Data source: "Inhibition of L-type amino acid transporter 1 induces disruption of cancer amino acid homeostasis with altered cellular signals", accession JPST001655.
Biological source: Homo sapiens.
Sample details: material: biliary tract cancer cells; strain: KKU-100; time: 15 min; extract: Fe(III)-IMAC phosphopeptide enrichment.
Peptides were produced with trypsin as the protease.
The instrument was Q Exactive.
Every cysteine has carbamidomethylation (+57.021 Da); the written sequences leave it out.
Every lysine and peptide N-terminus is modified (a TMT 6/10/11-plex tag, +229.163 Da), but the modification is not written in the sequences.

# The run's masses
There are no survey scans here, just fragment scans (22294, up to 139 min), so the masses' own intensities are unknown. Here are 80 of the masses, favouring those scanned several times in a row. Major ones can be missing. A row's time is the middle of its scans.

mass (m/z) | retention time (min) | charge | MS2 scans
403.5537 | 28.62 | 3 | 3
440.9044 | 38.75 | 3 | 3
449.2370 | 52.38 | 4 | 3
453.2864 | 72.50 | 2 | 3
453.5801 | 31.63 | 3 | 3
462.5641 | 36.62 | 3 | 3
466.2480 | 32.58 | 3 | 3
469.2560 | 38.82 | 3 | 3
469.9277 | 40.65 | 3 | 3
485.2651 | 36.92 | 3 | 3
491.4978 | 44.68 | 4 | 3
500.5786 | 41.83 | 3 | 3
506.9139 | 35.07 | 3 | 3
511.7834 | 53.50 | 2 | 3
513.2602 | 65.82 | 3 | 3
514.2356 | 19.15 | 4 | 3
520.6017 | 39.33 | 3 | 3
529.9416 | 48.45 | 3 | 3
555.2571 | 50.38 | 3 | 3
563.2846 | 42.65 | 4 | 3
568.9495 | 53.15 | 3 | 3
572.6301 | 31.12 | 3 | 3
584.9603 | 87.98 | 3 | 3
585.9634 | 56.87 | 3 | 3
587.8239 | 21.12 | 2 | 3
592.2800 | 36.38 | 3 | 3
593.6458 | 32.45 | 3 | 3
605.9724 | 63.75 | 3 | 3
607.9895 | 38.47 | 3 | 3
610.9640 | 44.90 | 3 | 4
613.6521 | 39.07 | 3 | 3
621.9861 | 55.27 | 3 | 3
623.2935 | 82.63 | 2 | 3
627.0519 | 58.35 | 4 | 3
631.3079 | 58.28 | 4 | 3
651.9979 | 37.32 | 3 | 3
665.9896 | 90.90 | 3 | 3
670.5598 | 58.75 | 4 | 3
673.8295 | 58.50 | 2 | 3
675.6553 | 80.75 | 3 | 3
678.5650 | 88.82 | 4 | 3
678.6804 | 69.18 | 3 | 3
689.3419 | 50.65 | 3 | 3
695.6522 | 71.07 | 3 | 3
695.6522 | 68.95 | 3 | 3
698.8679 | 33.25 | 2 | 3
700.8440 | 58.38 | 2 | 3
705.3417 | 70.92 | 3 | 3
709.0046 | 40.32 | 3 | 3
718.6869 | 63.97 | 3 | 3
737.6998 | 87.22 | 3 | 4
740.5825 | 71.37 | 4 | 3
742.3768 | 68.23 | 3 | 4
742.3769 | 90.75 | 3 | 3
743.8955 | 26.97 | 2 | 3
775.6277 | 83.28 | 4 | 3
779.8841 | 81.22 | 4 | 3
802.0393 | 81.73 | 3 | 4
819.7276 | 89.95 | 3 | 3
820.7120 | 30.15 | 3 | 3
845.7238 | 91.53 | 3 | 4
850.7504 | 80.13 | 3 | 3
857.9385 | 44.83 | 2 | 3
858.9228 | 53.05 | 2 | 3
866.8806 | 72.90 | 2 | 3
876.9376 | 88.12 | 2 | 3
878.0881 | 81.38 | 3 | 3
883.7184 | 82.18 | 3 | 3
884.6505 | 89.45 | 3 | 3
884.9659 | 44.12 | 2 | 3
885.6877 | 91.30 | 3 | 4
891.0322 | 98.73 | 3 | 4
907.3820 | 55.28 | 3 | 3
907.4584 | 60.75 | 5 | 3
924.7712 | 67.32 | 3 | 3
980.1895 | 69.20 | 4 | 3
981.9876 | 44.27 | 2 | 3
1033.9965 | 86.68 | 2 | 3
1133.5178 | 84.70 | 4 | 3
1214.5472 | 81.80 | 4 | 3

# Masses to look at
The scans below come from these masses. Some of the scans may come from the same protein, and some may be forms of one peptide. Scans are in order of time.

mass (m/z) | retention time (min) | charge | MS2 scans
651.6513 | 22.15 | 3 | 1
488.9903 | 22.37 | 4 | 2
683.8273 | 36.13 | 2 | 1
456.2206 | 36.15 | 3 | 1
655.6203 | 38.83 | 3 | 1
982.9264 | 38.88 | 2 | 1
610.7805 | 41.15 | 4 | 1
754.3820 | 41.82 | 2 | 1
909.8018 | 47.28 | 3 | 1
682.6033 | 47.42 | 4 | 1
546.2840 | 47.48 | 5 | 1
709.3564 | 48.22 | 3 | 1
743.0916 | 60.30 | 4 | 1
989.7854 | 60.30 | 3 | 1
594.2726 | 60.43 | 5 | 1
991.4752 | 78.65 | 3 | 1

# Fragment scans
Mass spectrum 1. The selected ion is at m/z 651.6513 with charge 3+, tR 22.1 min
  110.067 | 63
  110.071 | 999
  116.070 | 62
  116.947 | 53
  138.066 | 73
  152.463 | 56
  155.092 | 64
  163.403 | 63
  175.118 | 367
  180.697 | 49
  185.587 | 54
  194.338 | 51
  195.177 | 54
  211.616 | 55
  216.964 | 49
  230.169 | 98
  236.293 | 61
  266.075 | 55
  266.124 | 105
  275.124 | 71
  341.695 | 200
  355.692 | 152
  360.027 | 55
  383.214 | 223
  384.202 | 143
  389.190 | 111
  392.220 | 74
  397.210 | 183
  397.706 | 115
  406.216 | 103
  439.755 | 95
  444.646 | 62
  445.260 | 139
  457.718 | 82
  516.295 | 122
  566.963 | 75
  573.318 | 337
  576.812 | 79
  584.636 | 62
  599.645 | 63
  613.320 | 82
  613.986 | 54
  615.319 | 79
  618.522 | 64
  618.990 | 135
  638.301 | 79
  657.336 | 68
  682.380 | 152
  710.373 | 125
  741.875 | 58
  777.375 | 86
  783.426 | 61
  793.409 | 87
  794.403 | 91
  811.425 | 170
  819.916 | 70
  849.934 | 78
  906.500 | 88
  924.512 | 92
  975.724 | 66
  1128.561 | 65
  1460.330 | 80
Ions assigned:
y1	175.118
b2	445.260
b3	516.295
b4	573.318
b5	710.373
b5²⁺	355.692
b6	811.425
b6²⁺	406.216
b7	924.512
y5-H3PO4	657.336
b6-H2O	793.409
b6-NH3	794.403
b6-H2O²⁺	397.210
b6-NH3²⁺	397.706
b7-H2O	906.500
a5	682.380
a6	783.426
parent-H3PO4³⁺	618.990
internal HQ	266.124
internal HH	275.124
imm H	110.071
tag ion	230.169
Possible sequences:
* SQAGHTLHHQES(+79.97)RR, almost certain

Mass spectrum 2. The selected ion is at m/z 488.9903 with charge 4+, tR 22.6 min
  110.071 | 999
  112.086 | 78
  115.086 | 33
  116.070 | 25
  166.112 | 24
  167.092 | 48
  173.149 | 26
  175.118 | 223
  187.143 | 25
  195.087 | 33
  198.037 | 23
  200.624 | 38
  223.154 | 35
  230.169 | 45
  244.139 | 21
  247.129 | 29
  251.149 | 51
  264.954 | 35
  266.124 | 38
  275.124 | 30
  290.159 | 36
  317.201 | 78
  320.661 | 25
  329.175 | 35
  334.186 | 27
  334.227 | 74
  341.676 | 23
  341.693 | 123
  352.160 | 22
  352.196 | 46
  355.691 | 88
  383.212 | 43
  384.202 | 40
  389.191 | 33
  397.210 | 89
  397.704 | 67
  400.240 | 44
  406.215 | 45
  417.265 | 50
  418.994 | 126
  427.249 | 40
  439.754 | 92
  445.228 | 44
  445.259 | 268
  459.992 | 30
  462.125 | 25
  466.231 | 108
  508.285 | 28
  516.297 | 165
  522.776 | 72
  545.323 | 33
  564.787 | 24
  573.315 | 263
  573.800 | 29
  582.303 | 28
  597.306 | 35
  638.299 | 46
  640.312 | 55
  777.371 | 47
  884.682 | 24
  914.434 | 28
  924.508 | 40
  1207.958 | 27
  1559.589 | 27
Same neutral mass as scan 1, in a different charge state and at about the same time. Shared peaks include scan 1's b2, b3, b4, b5²⁺, b6²⁺, b7 and y1.
Ions assigned:
y1	175.118
y2²⁺	166.112
b1	317.201
b2	445.259
b3	516.297
b4	573.315
b5²⁺	355.691
b6²⁺	406.215
b7	924.508
y3-H3PO4	400.240
y3-H3PO4²⁺	200.624
y5-H3PO4²⁺	329.175
y7-H3PO4²⁺	466.231
b2-H2O	427.249
b6-H2O²⁺	397.210
b6-NH3²⁺	397.704
b8-NH3²⁺	522.776
a2	417.265
a4	545.323
internal GH-CO	167.092
internal GH	195.087
internal LH-CO	223.154
internal HH-CO	247.129
internal LH	251.149
internal HQ	266.124
internal HH	275.124
internal HTL-H2O	334.186
internal HTL	352.196
imm H	110.071
imm R-NH3	112.086
tag ion	230.169
Possible sequences:
* SQAGHTLHHQES(+79.97)RR, almost certain

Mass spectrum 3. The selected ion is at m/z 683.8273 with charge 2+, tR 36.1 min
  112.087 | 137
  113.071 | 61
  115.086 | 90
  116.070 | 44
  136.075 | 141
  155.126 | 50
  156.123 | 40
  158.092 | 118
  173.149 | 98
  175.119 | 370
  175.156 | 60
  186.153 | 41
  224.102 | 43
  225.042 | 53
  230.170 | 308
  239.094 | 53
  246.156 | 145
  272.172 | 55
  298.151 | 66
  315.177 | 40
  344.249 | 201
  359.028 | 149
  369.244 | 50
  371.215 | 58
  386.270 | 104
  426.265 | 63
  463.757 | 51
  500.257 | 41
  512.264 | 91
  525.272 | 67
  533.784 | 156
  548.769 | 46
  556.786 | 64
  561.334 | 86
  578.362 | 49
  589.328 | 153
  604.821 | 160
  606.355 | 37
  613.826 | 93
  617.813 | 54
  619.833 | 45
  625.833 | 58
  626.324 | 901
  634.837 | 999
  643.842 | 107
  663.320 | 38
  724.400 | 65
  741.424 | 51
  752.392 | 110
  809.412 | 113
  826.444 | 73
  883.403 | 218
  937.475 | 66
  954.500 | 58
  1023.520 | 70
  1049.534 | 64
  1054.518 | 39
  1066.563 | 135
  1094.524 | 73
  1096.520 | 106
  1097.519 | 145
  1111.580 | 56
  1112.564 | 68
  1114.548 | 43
Ions assigned:
y1	175.119
y2	246.156
b1	386.270
b3	606.355
b5	826.444
b6	954.500
y1-NH3	158.092
y3-H3PO4	315.177
y5-H3PO4	500.257
y6-H3PO4	663.320
y8-H3PO4	883.403
b2-NH3	426.265
b3-NH3	589.328
b4-NH3	752.392
b5-NH3	809.412
b6-NH3	937.475
b7-H3PO4	1023.520
b7-H3PO4²⁺	512.264
a3	578.362
parent-H3PO4²⁺	634.837
imm R-NH3	112.087
imm Y	136.075
tag ion	230.170
Possible sequences:
* RGYYGQS(+79.97)AR, almost certain

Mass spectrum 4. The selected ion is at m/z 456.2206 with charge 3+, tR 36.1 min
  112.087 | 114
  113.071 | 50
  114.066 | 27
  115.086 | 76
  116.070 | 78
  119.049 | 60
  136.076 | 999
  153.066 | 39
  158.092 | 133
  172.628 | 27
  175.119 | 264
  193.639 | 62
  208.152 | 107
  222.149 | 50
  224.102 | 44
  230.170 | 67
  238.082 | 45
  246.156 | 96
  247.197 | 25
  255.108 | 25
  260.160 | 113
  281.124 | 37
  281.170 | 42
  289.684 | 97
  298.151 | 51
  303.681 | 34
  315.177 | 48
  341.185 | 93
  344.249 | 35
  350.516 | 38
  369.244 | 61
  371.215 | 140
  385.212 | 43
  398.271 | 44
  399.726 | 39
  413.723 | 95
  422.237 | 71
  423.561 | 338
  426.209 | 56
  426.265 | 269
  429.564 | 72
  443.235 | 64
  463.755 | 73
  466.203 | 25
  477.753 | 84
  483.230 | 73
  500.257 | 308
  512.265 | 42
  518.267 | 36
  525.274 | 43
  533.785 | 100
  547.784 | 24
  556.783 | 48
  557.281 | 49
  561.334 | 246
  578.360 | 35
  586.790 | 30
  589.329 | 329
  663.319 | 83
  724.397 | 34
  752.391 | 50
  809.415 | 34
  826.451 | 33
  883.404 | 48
Ions assigned:
y1	175.119
y2	246.156
b1²⁺	193.639
b2²⁺	222.149
b3²⁺	303.681
b4²⁺	385.212
b5²⁺	413.723
b6²⁺	477.753
y1-NH3	158.092
y3-H3PO4	315.177
y4-H3PO4	443.235
y5-H3PO4	500.257
y6-H3PO4	663.319
y8-H3PO4	883.404
b2-NH3	426.265
b3-NH3	589.329
b4-NH3	752.391
b5-NH3	809.415
b7-H3PO4²⁺	512.265
b8-H3PO4²⁺	547.784
a3	578.360
parent-H3PO4³⁺	423.561
imm R-NH3	112.087
imm Y	136.076
tag ion	230.170
Possible sequences:
* RGYYGQS(+79.97)AR, almost certain

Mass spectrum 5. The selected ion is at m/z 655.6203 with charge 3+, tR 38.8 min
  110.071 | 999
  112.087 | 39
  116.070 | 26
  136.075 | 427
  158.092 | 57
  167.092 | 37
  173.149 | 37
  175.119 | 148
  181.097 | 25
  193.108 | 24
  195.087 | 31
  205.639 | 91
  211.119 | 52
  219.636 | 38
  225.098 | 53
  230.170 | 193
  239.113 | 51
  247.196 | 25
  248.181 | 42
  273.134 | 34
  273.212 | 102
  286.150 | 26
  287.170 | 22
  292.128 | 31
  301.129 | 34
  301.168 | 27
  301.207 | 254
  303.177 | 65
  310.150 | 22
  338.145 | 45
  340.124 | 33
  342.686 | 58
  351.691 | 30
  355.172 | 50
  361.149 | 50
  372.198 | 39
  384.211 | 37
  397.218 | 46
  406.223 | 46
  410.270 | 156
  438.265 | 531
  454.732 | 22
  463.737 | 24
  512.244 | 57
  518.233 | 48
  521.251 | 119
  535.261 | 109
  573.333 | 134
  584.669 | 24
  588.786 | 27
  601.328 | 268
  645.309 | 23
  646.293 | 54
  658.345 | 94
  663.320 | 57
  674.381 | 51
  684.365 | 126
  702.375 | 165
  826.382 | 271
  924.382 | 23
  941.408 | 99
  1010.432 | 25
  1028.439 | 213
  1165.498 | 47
Ions assigned:
y1	175.119
y2	303.177
b1	301.207
b2	438.265
b2²⁺	219.636
b3	601.328
b3²⁺	301.168
b4	702.375
b4²⁺	351.691
b6²⁺	463.737
b7²⁺	521.251
y1-NH3	158.092
y2-NH3	286.150
y3-H3PO4	372.198
y4-H3PO4	535.261
y5-H3PO4	663.320
y6-H3PO4	826.382
y7-H3PO4	941.408
y8-H3PO4	1028.439
y9-H3PO4	1165.498
b4-H2O	684.365
b4-H2O²⁺	342.686
b6-H2O²⁺	454.732
b7-H2O²⁺	512.244
a1	273.212
a2	410.270
a3	573.333
a4	674.381
internal TH-CO	211.119
internal HS	225.098
internal TH	239.113
internal HY-CO	273.134
internal YQ	292.128
internal HY	301.129
internal HSD	340.124
imm H	110.071
imm R-NH3	112.087
imm Y	136.075
tag ion	230.170
Possible sequences:
* AHYTHSDYQYS(+79.97)QR, almost certain

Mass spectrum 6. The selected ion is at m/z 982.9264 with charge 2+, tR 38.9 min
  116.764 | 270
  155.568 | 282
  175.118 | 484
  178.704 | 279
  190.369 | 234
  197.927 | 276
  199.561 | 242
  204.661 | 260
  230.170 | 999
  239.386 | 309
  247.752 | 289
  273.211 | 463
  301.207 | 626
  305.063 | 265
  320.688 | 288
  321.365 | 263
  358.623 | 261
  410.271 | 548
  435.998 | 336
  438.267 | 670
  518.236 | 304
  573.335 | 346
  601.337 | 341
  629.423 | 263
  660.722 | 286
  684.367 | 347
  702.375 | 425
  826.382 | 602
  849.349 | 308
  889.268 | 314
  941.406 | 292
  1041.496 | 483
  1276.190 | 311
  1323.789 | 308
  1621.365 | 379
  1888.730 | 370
Same neutral mass as scan 5, in a different charge state and at about the same time. Recurring here: scan 5's b1, b2, b3, b4 and y1.
Ions assigned:
y1	175.118
b1	301.207
b2	438.267
b3	601.337
b4	702.375
b7	1041.496
y6-H3PO4	826.382
y7-H3PO4	941.406
b4-H2O	684.367
a1	273.211
a2	410.271
a3	573.335
tag ion	230.170
Possible sequences:
* AHYTHSDYQYS(+79.97)QR, almost certain

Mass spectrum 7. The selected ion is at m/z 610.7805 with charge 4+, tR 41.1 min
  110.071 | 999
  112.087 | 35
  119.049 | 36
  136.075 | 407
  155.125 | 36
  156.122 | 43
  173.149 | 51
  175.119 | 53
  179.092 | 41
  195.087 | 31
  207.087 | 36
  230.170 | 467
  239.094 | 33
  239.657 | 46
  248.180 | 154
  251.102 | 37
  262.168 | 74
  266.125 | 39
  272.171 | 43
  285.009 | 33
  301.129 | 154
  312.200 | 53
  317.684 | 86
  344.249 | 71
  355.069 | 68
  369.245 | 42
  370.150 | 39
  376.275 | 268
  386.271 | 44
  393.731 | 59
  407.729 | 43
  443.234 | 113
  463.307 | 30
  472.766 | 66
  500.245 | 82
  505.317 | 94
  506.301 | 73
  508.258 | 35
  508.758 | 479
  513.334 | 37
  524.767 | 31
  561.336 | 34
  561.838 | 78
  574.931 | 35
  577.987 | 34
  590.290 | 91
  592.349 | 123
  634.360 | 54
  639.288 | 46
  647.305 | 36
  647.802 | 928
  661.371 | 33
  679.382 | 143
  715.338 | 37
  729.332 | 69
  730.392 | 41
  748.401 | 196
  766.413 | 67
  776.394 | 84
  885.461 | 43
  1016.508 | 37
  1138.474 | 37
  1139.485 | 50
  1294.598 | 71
Ions assigned:
y1	376.275
y2	505.317
y3	592.349
y4	679.382
b1	386.271
b2²⁺	262.168
b4²⁺	407.729
b6	1016.508
b6²⁺	508.758
b7²⁺	590.290
b8	1294.598
b8²⁺	647.802
b9²⁺	729.332
y4-H2O	661.371
y5-H3PO4	748.401
y6-H3PO4	885.461
y6-H3PO4²⁺	443.234
y7-H3PO4²⁺	524.767
b2-NH3	506.301
b3-NH3	634.360
b3-NH3²⁺	317.684
b6-NH3²⁺	500.245
b8-NH3²⁺	639.288
internal YS	251.102
internal HQ	266.125
internal YH	301.129
imm H	110.071
imm R-NH3	112.087
imm Y	136.075
tag ion	230.170
Possible sequences:
* RHQYSDYDYHS(+79.97)SSEK, highly likely

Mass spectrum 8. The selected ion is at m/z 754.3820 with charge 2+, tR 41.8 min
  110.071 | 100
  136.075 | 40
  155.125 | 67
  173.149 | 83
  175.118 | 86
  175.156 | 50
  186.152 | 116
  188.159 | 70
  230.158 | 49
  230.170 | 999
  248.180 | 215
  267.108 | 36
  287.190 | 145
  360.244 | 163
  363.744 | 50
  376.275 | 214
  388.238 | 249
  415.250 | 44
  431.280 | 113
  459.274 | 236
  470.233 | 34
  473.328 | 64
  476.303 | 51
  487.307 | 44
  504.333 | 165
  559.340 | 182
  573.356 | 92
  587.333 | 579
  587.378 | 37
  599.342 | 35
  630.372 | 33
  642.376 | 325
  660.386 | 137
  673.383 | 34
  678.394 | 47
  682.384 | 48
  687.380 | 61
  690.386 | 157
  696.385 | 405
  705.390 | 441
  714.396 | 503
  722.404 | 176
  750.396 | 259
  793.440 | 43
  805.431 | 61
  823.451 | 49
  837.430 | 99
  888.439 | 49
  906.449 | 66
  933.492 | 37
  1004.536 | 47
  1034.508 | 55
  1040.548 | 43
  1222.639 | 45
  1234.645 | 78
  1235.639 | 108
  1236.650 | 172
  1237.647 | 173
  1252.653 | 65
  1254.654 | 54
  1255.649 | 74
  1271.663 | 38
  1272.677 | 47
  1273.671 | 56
Ions assigned:
y1	376.275
y2	504.333
b1	287.190
b2	388.238
b3	459.274
b4	587.333
b5	750.396
b6	837.430
y2-NH3	487.307
y3-H3PO4	573.356
y4-H3PO4	660.386
y5-H3PO4	823.451
b7-H3PO4	906.449
b8-H3PO4	1034.508
a2	360.244
a3	431.280
a4	559.340
a5	722.404
parent-H3PO4²⁺	705.390
imm Y	136.075
tag ion	230.170
Possible sequences:
* GTAQYSS(+79.97)QK, almost certain

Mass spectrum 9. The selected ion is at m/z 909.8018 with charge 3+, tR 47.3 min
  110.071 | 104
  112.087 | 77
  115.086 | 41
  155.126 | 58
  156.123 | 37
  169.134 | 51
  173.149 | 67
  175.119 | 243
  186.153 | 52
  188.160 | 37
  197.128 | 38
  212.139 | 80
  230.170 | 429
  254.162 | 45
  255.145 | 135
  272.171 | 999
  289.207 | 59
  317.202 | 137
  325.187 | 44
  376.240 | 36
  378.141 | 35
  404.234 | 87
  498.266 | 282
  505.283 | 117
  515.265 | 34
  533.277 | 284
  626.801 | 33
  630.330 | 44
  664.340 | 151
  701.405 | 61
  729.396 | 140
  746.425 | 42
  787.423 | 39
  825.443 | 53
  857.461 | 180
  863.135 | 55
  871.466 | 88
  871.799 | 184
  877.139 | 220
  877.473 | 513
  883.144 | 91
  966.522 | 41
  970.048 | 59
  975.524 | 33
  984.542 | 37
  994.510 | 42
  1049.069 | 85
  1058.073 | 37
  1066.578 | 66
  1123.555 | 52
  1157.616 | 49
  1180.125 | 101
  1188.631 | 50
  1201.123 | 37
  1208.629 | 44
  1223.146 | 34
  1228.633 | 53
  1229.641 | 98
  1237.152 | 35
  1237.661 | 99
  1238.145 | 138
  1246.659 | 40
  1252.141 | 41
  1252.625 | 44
Ions assigned:
y1	175.119
y2	272.171
y4	498.266
b1	317.202
b2	404.234
b3	533.277
b4	630.330
b5	729.396
b6	857.461
b7	994.510
b8	1123.555
b9²⁺	626.801
y2-H2O	254.162
y2-NH3	255.145
y6-H3PO4	664.340
y16-H3PO4²⁺	1049.069
b3-H2O	515.265
b15-H3PO4²⁺	1066.578
a1	289.207
a2	376.240
a3	505.283
a5	701.405
a7	966.522
parent-H3PO4³⁺	877.139
internal PV-CO	169.134
internal PV	197.128
internal PVQ	325.187
imm H	110.071
imm R-NH3	112.087
tag ion	230.170
parent-H3PO4³⁺+i	877.473
Possible sequences:
* SSEPVQHEESIRKPS(+79.97)PEPR, almost certain

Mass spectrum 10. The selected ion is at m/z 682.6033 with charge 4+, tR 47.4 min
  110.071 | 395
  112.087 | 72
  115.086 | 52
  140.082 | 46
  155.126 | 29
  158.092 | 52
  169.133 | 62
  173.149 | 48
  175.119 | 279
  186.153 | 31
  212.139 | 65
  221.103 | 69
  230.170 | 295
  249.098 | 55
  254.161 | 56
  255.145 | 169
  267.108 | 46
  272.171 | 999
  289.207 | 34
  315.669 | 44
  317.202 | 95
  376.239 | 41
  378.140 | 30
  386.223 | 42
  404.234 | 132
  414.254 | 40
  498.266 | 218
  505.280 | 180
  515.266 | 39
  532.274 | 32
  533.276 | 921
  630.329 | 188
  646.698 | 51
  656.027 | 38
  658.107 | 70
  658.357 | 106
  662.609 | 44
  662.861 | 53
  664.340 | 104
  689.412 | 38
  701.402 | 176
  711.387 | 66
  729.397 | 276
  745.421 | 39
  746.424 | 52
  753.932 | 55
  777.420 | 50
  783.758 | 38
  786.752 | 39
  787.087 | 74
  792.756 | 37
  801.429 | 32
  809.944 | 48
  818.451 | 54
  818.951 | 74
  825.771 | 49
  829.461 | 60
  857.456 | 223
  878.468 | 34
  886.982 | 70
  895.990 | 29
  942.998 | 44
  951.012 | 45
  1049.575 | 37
The same neutral mass as scan 9, at another charge and at about the same time. The peaks in common include scan 9's b2, b3, b4, b5, b6, y1, y2 and y4.
Ions assigned:
y1	175.119
y2	272.171
y4	498.266
b1	317.202
b2	404.234
b3	533.276
b4	630.329
b5	729.397
b6	857.456
b13³⁺	656.027
y1-NH3	158.092
y2-H2O	254.161
y2-NH3	255.145
y6-H3PO4	664.340
y10-H3PO4²⁺	689.412
y11-H3PO4²⁺	753.932
y12-H3PO4²⁺	818.451
y13-H3PO4²⁺	886.982
y14-H3PO4²⁺	951.012
b2-H2O	386.223
b3-H2O	515.266
b5-H2O	711.387
a1	289.207
a2	376.239
a3	505.280
a5	701.402
a6	829.461
parent-H3PO4⁴⁺	658.107
internal HE-H2O	249.098
internal HE	267.108
imm H	110.071
imm R-NH3	112.087
tag ion	230.170
parent-H3PO4⁴⁺+i	658.357
y12-H3PO4²⁺+i	818.951
Possible sequences:
* SSEPVQHEESIRKPS(+79.97)PEPR, highly likely

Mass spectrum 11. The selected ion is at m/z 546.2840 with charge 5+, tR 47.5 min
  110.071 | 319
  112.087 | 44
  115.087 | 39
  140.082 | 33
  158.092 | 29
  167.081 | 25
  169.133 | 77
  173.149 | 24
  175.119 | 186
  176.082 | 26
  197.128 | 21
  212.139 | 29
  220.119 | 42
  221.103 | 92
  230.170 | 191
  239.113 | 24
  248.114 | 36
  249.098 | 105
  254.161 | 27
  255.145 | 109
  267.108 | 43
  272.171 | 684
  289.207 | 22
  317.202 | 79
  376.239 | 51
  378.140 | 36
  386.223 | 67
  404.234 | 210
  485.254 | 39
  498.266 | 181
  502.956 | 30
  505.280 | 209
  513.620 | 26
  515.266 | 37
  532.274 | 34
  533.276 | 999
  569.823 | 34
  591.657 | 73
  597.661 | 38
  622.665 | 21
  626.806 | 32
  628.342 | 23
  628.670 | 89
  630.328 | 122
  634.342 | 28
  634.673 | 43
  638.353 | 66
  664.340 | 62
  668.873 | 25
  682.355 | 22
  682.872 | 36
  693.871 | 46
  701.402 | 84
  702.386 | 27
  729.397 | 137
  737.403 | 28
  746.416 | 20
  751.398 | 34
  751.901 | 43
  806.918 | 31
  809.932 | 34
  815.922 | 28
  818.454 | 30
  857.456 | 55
The same neutral mass as scan 9, at another charge and at about the same time. The peaks in common include that scan's b3, b4, b5, b6, b9²⁺, y1, y2 and y4.
Ions assigned:
y1	175.119
y2	272.171
y4	498.266
b1	317.202
b2	404.234
b3	533.276
b4	630.328
b5	729.397
b6	857.456
b9²⁺	626.806
y1-NH3	158.092
y2-H2O	254.161
y2-NH3	255.145
y6-H3PO4	664.340
y12-H3PO4²⁺	818.454
b2-H2O	386.223
b3-H2O	515.266
a1	289.207
a2	376.239
a3	505.280
a5	701.402
internal PV-CO	169.133
internal PV	197.128
internal HE-CO	239.113
internal HE-H2O	249.098
internal HE	267.108
imm H	110.071
imm R-NH3	112.087
tag ion	230.170
Possible sequences:
* SSEPVQHEESIRKPS(+79.97)PEPR, more likely than not
* SSEPVQHEES(+79.97)IRKPSPEPR, less likely
Same sequence; the site is what is uncertain.

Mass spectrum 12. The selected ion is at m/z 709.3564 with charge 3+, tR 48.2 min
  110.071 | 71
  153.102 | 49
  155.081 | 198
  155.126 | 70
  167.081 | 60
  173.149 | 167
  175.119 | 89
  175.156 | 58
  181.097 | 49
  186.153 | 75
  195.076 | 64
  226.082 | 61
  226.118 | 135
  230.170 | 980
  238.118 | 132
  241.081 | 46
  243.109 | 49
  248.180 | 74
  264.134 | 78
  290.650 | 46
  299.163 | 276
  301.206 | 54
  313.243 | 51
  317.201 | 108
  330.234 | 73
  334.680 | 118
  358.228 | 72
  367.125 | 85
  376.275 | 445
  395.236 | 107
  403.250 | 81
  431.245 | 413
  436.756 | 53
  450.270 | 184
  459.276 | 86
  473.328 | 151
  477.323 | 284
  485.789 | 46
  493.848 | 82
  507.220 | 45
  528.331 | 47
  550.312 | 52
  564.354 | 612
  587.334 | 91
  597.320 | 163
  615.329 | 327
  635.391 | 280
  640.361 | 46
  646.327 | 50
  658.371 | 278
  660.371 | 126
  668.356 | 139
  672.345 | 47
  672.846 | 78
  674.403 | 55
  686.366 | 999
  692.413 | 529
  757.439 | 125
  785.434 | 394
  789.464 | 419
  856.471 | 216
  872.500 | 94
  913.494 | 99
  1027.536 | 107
Ions assigned:
y1	376.275
y2	477.323
y3	564.354
y4	635.391
y5	692.413
y6	789.464
y6²⁺	395.236
b1	317.201
b2	431.245
b4	615.329
b5	686.366
b6	785.434
b7	856.471
b8	913.494
b9	1027.536
y5-H2O	674.403
y7-H3PO4	872.500
y7-H3PO4²⁺	436.756
b4-H2O	597.320
b5-H2O	668.356
a2	403.250
a4	587.334
a5	658.371
a6	757.439
internal PG	155.081
internal PGA	226.118
internal AGN	243.109
tag ion	230.170
Possible sequences:
* SNPSAVAGNET(+79.97)PGASTK, almost certain

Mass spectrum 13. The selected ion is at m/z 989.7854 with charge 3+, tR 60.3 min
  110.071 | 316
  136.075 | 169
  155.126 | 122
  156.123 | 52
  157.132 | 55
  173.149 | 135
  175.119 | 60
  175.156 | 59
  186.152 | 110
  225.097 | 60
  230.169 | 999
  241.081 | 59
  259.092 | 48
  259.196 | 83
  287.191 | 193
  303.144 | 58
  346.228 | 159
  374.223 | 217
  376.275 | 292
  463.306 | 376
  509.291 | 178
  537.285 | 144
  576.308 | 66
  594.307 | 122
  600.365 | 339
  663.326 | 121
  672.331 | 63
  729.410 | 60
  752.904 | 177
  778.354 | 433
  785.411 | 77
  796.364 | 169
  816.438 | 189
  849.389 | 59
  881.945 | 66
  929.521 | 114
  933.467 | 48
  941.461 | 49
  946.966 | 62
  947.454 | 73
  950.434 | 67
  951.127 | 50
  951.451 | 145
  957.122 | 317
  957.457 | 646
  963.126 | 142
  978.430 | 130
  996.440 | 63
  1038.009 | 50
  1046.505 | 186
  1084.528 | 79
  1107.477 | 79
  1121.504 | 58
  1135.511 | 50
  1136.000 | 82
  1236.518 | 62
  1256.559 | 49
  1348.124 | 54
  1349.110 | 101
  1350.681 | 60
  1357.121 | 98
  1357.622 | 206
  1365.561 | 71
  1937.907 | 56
Ions assigned:
y1	376.275
y2	463.306
y3	600.365
y4	729.410
y5	816.438
y6	929.521
y10²⁺	752.904
y12²⁺	881.945
y15²⁺	1046.505
b1	287.191
b2	374.223
b3	537.285
b4	594.307
b5-H3PO4	663.326
b6-H3PO4	778.354
b7-H3PO4	849.389
b8-H3PO4	978.430
b9-H3PO4	1107.477
b10-H3PO4	1236.518
b11-H3PO4	1365.561
b18-H3PO4²⁺	1135.511
a1	259.196
a2	346.228
a3	509.291
parent-H3PO4³⁺	957.122
internal HS	225.097
internal EE-H2O	241.081
internal EE	259.092
imm H	110.071
imm Y	136.075
tag ion	230.169
parent-H3PO4³⁺+i	957.457
Possible sequences:
* GSYGS(+79.97)DAEEEEYRQQLSEHSK, almost certain

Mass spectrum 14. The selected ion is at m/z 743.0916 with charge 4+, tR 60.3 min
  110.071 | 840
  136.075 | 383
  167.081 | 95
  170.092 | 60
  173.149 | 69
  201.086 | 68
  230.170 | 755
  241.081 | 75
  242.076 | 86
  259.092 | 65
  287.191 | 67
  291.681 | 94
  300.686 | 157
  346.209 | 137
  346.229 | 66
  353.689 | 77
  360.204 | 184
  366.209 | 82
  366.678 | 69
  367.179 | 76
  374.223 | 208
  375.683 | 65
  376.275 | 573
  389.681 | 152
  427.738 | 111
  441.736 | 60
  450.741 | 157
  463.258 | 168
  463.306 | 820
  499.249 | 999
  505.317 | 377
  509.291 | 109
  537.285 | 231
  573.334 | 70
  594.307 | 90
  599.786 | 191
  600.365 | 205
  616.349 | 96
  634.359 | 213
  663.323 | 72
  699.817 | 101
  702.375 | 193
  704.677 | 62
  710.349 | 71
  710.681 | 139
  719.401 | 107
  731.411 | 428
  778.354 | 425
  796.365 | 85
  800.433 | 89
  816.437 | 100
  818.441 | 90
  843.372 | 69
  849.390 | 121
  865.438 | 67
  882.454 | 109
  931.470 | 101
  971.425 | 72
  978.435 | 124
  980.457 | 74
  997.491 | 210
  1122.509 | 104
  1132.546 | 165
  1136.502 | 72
Ions assigned:
y1	376.275
y2	463.306
y3	600.365
y3²⁺	300.686
y5	816.437
b1	287.191
b2	374.223
b3	537.285
b4	594.307
y3-H2O²⁺	291.681
b5-H3PO4	663.323
b6-H3PO4	778.354
b7-H3PO4	849.390
b8-H3PO4	978.435
a2	346.229
a3	509.291
internal AE	201.086
internal EE-H2O	241.081
internal EE	259.092
imm H	110.071
imm Y	136.075
tag ion	230.170
Possible sequences:
* GSYGS(+79.97)DAEEEEYRQQLSEHSK as its M+2 isotope, almost certain

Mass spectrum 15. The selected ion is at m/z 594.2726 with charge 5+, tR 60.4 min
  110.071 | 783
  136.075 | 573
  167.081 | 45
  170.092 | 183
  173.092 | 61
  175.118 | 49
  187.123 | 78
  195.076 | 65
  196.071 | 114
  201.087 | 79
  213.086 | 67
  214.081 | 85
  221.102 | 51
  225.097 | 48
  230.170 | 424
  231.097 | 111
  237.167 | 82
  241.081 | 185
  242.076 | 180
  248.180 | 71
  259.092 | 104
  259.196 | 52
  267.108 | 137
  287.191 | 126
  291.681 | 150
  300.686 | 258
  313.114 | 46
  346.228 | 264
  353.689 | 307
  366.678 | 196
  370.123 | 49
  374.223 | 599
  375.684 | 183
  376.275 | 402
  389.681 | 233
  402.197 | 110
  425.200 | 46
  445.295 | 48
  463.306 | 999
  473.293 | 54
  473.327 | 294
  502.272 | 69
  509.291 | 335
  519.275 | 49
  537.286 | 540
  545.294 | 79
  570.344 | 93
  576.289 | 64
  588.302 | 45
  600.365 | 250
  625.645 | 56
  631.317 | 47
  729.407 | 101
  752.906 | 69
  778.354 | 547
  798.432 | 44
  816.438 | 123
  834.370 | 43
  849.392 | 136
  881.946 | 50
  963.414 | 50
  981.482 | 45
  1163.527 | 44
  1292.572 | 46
Same neutral mass as scan 13, in a different charge state and at about the same time. Recurring here: that scan's b3, y1, y2, y3, y4, y5, y10²⁺ and y12²⁺.
Ions assigned:
y1	376.275
y2	463.306
y3	600.365
y3²⁺	300.686
y4	729.407
y5	816.438
y10²⁺	752.906
y10³⁺	502.272
y12²⁺	881.946
y12³⁺	588.302
y13³⁺	631.317
b1	287.191
b2	374.223
b3	537.286
y2-H2O	445.295
y3-H2O²⁺	291.681
y5-H2O	798.432
b3-H2O	519.275
b6-H3PO4	778.354
b7-H3PO4	849.392
a1	259.196
a2	346.228
a3	509.291
internal AE-CO	173.092
internal AE	201.087
internal HS	225.097
internal EE-CO	231.097
internal EE-H2O	241.081
internal EE	259.092
internal EH	267.108
internal YRQQ	576.289
imm H	110.071
imm Y	136.075
tag ion	230.170
Possible sequences:
* GSYGS(+79.97)DAEEEEYRQQLSEHSK, almost certain

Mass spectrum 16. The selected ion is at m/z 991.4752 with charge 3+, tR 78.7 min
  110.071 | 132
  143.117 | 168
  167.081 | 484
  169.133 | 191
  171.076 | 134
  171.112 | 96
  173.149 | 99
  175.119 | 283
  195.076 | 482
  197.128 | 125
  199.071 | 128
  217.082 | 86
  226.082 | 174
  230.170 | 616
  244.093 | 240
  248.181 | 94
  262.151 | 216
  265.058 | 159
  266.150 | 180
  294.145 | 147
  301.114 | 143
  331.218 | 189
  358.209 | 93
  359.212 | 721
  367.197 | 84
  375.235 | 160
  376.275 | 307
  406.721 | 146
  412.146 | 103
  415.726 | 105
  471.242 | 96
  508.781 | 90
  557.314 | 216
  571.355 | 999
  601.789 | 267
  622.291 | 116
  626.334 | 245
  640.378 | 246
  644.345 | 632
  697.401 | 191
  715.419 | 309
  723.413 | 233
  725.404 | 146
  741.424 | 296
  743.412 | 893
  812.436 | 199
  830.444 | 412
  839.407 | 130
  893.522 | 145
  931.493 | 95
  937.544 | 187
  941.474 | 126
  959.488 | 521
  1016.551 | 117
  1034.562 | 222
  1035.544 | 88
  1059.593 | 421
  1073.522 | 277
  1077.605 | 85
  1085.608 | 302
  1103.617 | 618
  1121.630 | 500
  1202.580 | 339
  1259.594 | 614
Ions assigned:
y1	175.119
y2	262.151
y3	375.235
y5	571.355
y7	839.407
b1	359.212
b3	557.314
b4	644.345
b5	743.412
b6	830.444
b7	959.488
b8	1073.522
b9	1202.580
b10	1259.594
y3-NH3	358.209
y6-H3PO4	640.378
y7-H3PO4	741.424
y9-H3PO4	937.544
y11-H3PO4	1121.630
y11-NH3²⁺	601.789
b4-H2O	626.334
b5-H2O	725.404
b6-H2O	812.436
b7-H2O	941.474
a1	331.218
a5	715.419
a7	931.493
internal GI-CO	143.117
internal PV-CO	169.133
internal GI	171.112
internal PV	197.128
internal SE-H2O	199.071
internal SE	217.082
internal EN-H2O	226.082
internal EN	244.093
internal S(+79.97)P	265.058
internal NEG	301.114
tag ion	230.170
Possible sequences:
* EPTSVSENEGIS(+79.97)TIPSPVTS(+79.97)PVLSR, about even
* EPTSVSENEGIST(+79.97)IPSPVTS(+79.97)PVLSR, about even
Same sequence; the site is what is uncertain.

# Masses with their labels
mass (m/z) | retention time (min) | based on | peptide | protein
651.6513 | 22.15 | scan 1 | SQAGHTLHHQES(+79.97)RR | PKP2
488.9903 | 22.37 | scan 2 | SQAGHTLHHQES(+79.97)RR | PKP2
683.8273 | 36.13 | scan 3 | RGYYGQS(+79.97)AR | TJP2
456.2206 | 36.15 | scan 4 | RGYYGQS(+79.97)AR | TJP2
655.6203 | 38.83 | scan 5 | AHYTHSDYQYS(+79.97)QR | PKP2
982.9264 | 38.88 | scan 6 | AHYTHSDYQYS(+79.97)QR | PKP2
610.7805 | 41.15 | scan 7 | RHQYSDYDYHS(+79.97)SSEK | TJP2
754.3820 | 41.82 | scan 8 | GTAQYSS(+79.97)QK | PKP2
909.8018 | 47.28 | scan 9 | SSEPVQHEESIRKPS(+79.97)PEPR | TJP2
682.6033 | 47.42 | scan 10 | SSEPVQHEESIRKPS(+79.97)PEPR | TJP2
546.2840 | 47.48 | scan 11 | SSEPVQHEESIRKPS(+79.97)PEPR (site uncertain) | TJP2
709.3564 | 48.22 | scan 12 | SNPSAVAGNET(+79.97)PGASTK | TJP2
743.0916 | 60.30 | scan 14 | GSYGS(+79.97)DAEEEEYRQQLSEHSK as its M+2 isotope | TJP2
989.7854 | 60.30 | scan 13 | GSYGS(+79.97)DAEEEEYRQQLSEHSK | TJP2
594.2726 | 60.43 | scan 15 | GSYGS(+79.97)DAEEEEYRQQLSEHSK | TJP2
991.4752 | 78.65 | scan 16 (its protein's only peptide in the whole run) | EPTSVSENEGIS(+79.97)TIPSPVTS(+79.97)PVLSR (site uncertain) | DDHD1 (rests on one peptide)

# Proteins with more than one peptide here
- Scans 1, 2, 5, 6 and 8: 3 peptides of Plakophilin-2 (PKP2, Q99959). These scans cover residues 126-134 and 159-185 of its 881 residues.
- Scans 3, 4, 7, 9, 10, 11, 12, 13, 14 and 15: 5 peptides of Tight junction protein 2 (TJP2, Q9UDY2). These scans cover residues 420-434, 952-970, 1017-1033 and 1155-1184 of its 1190 residues.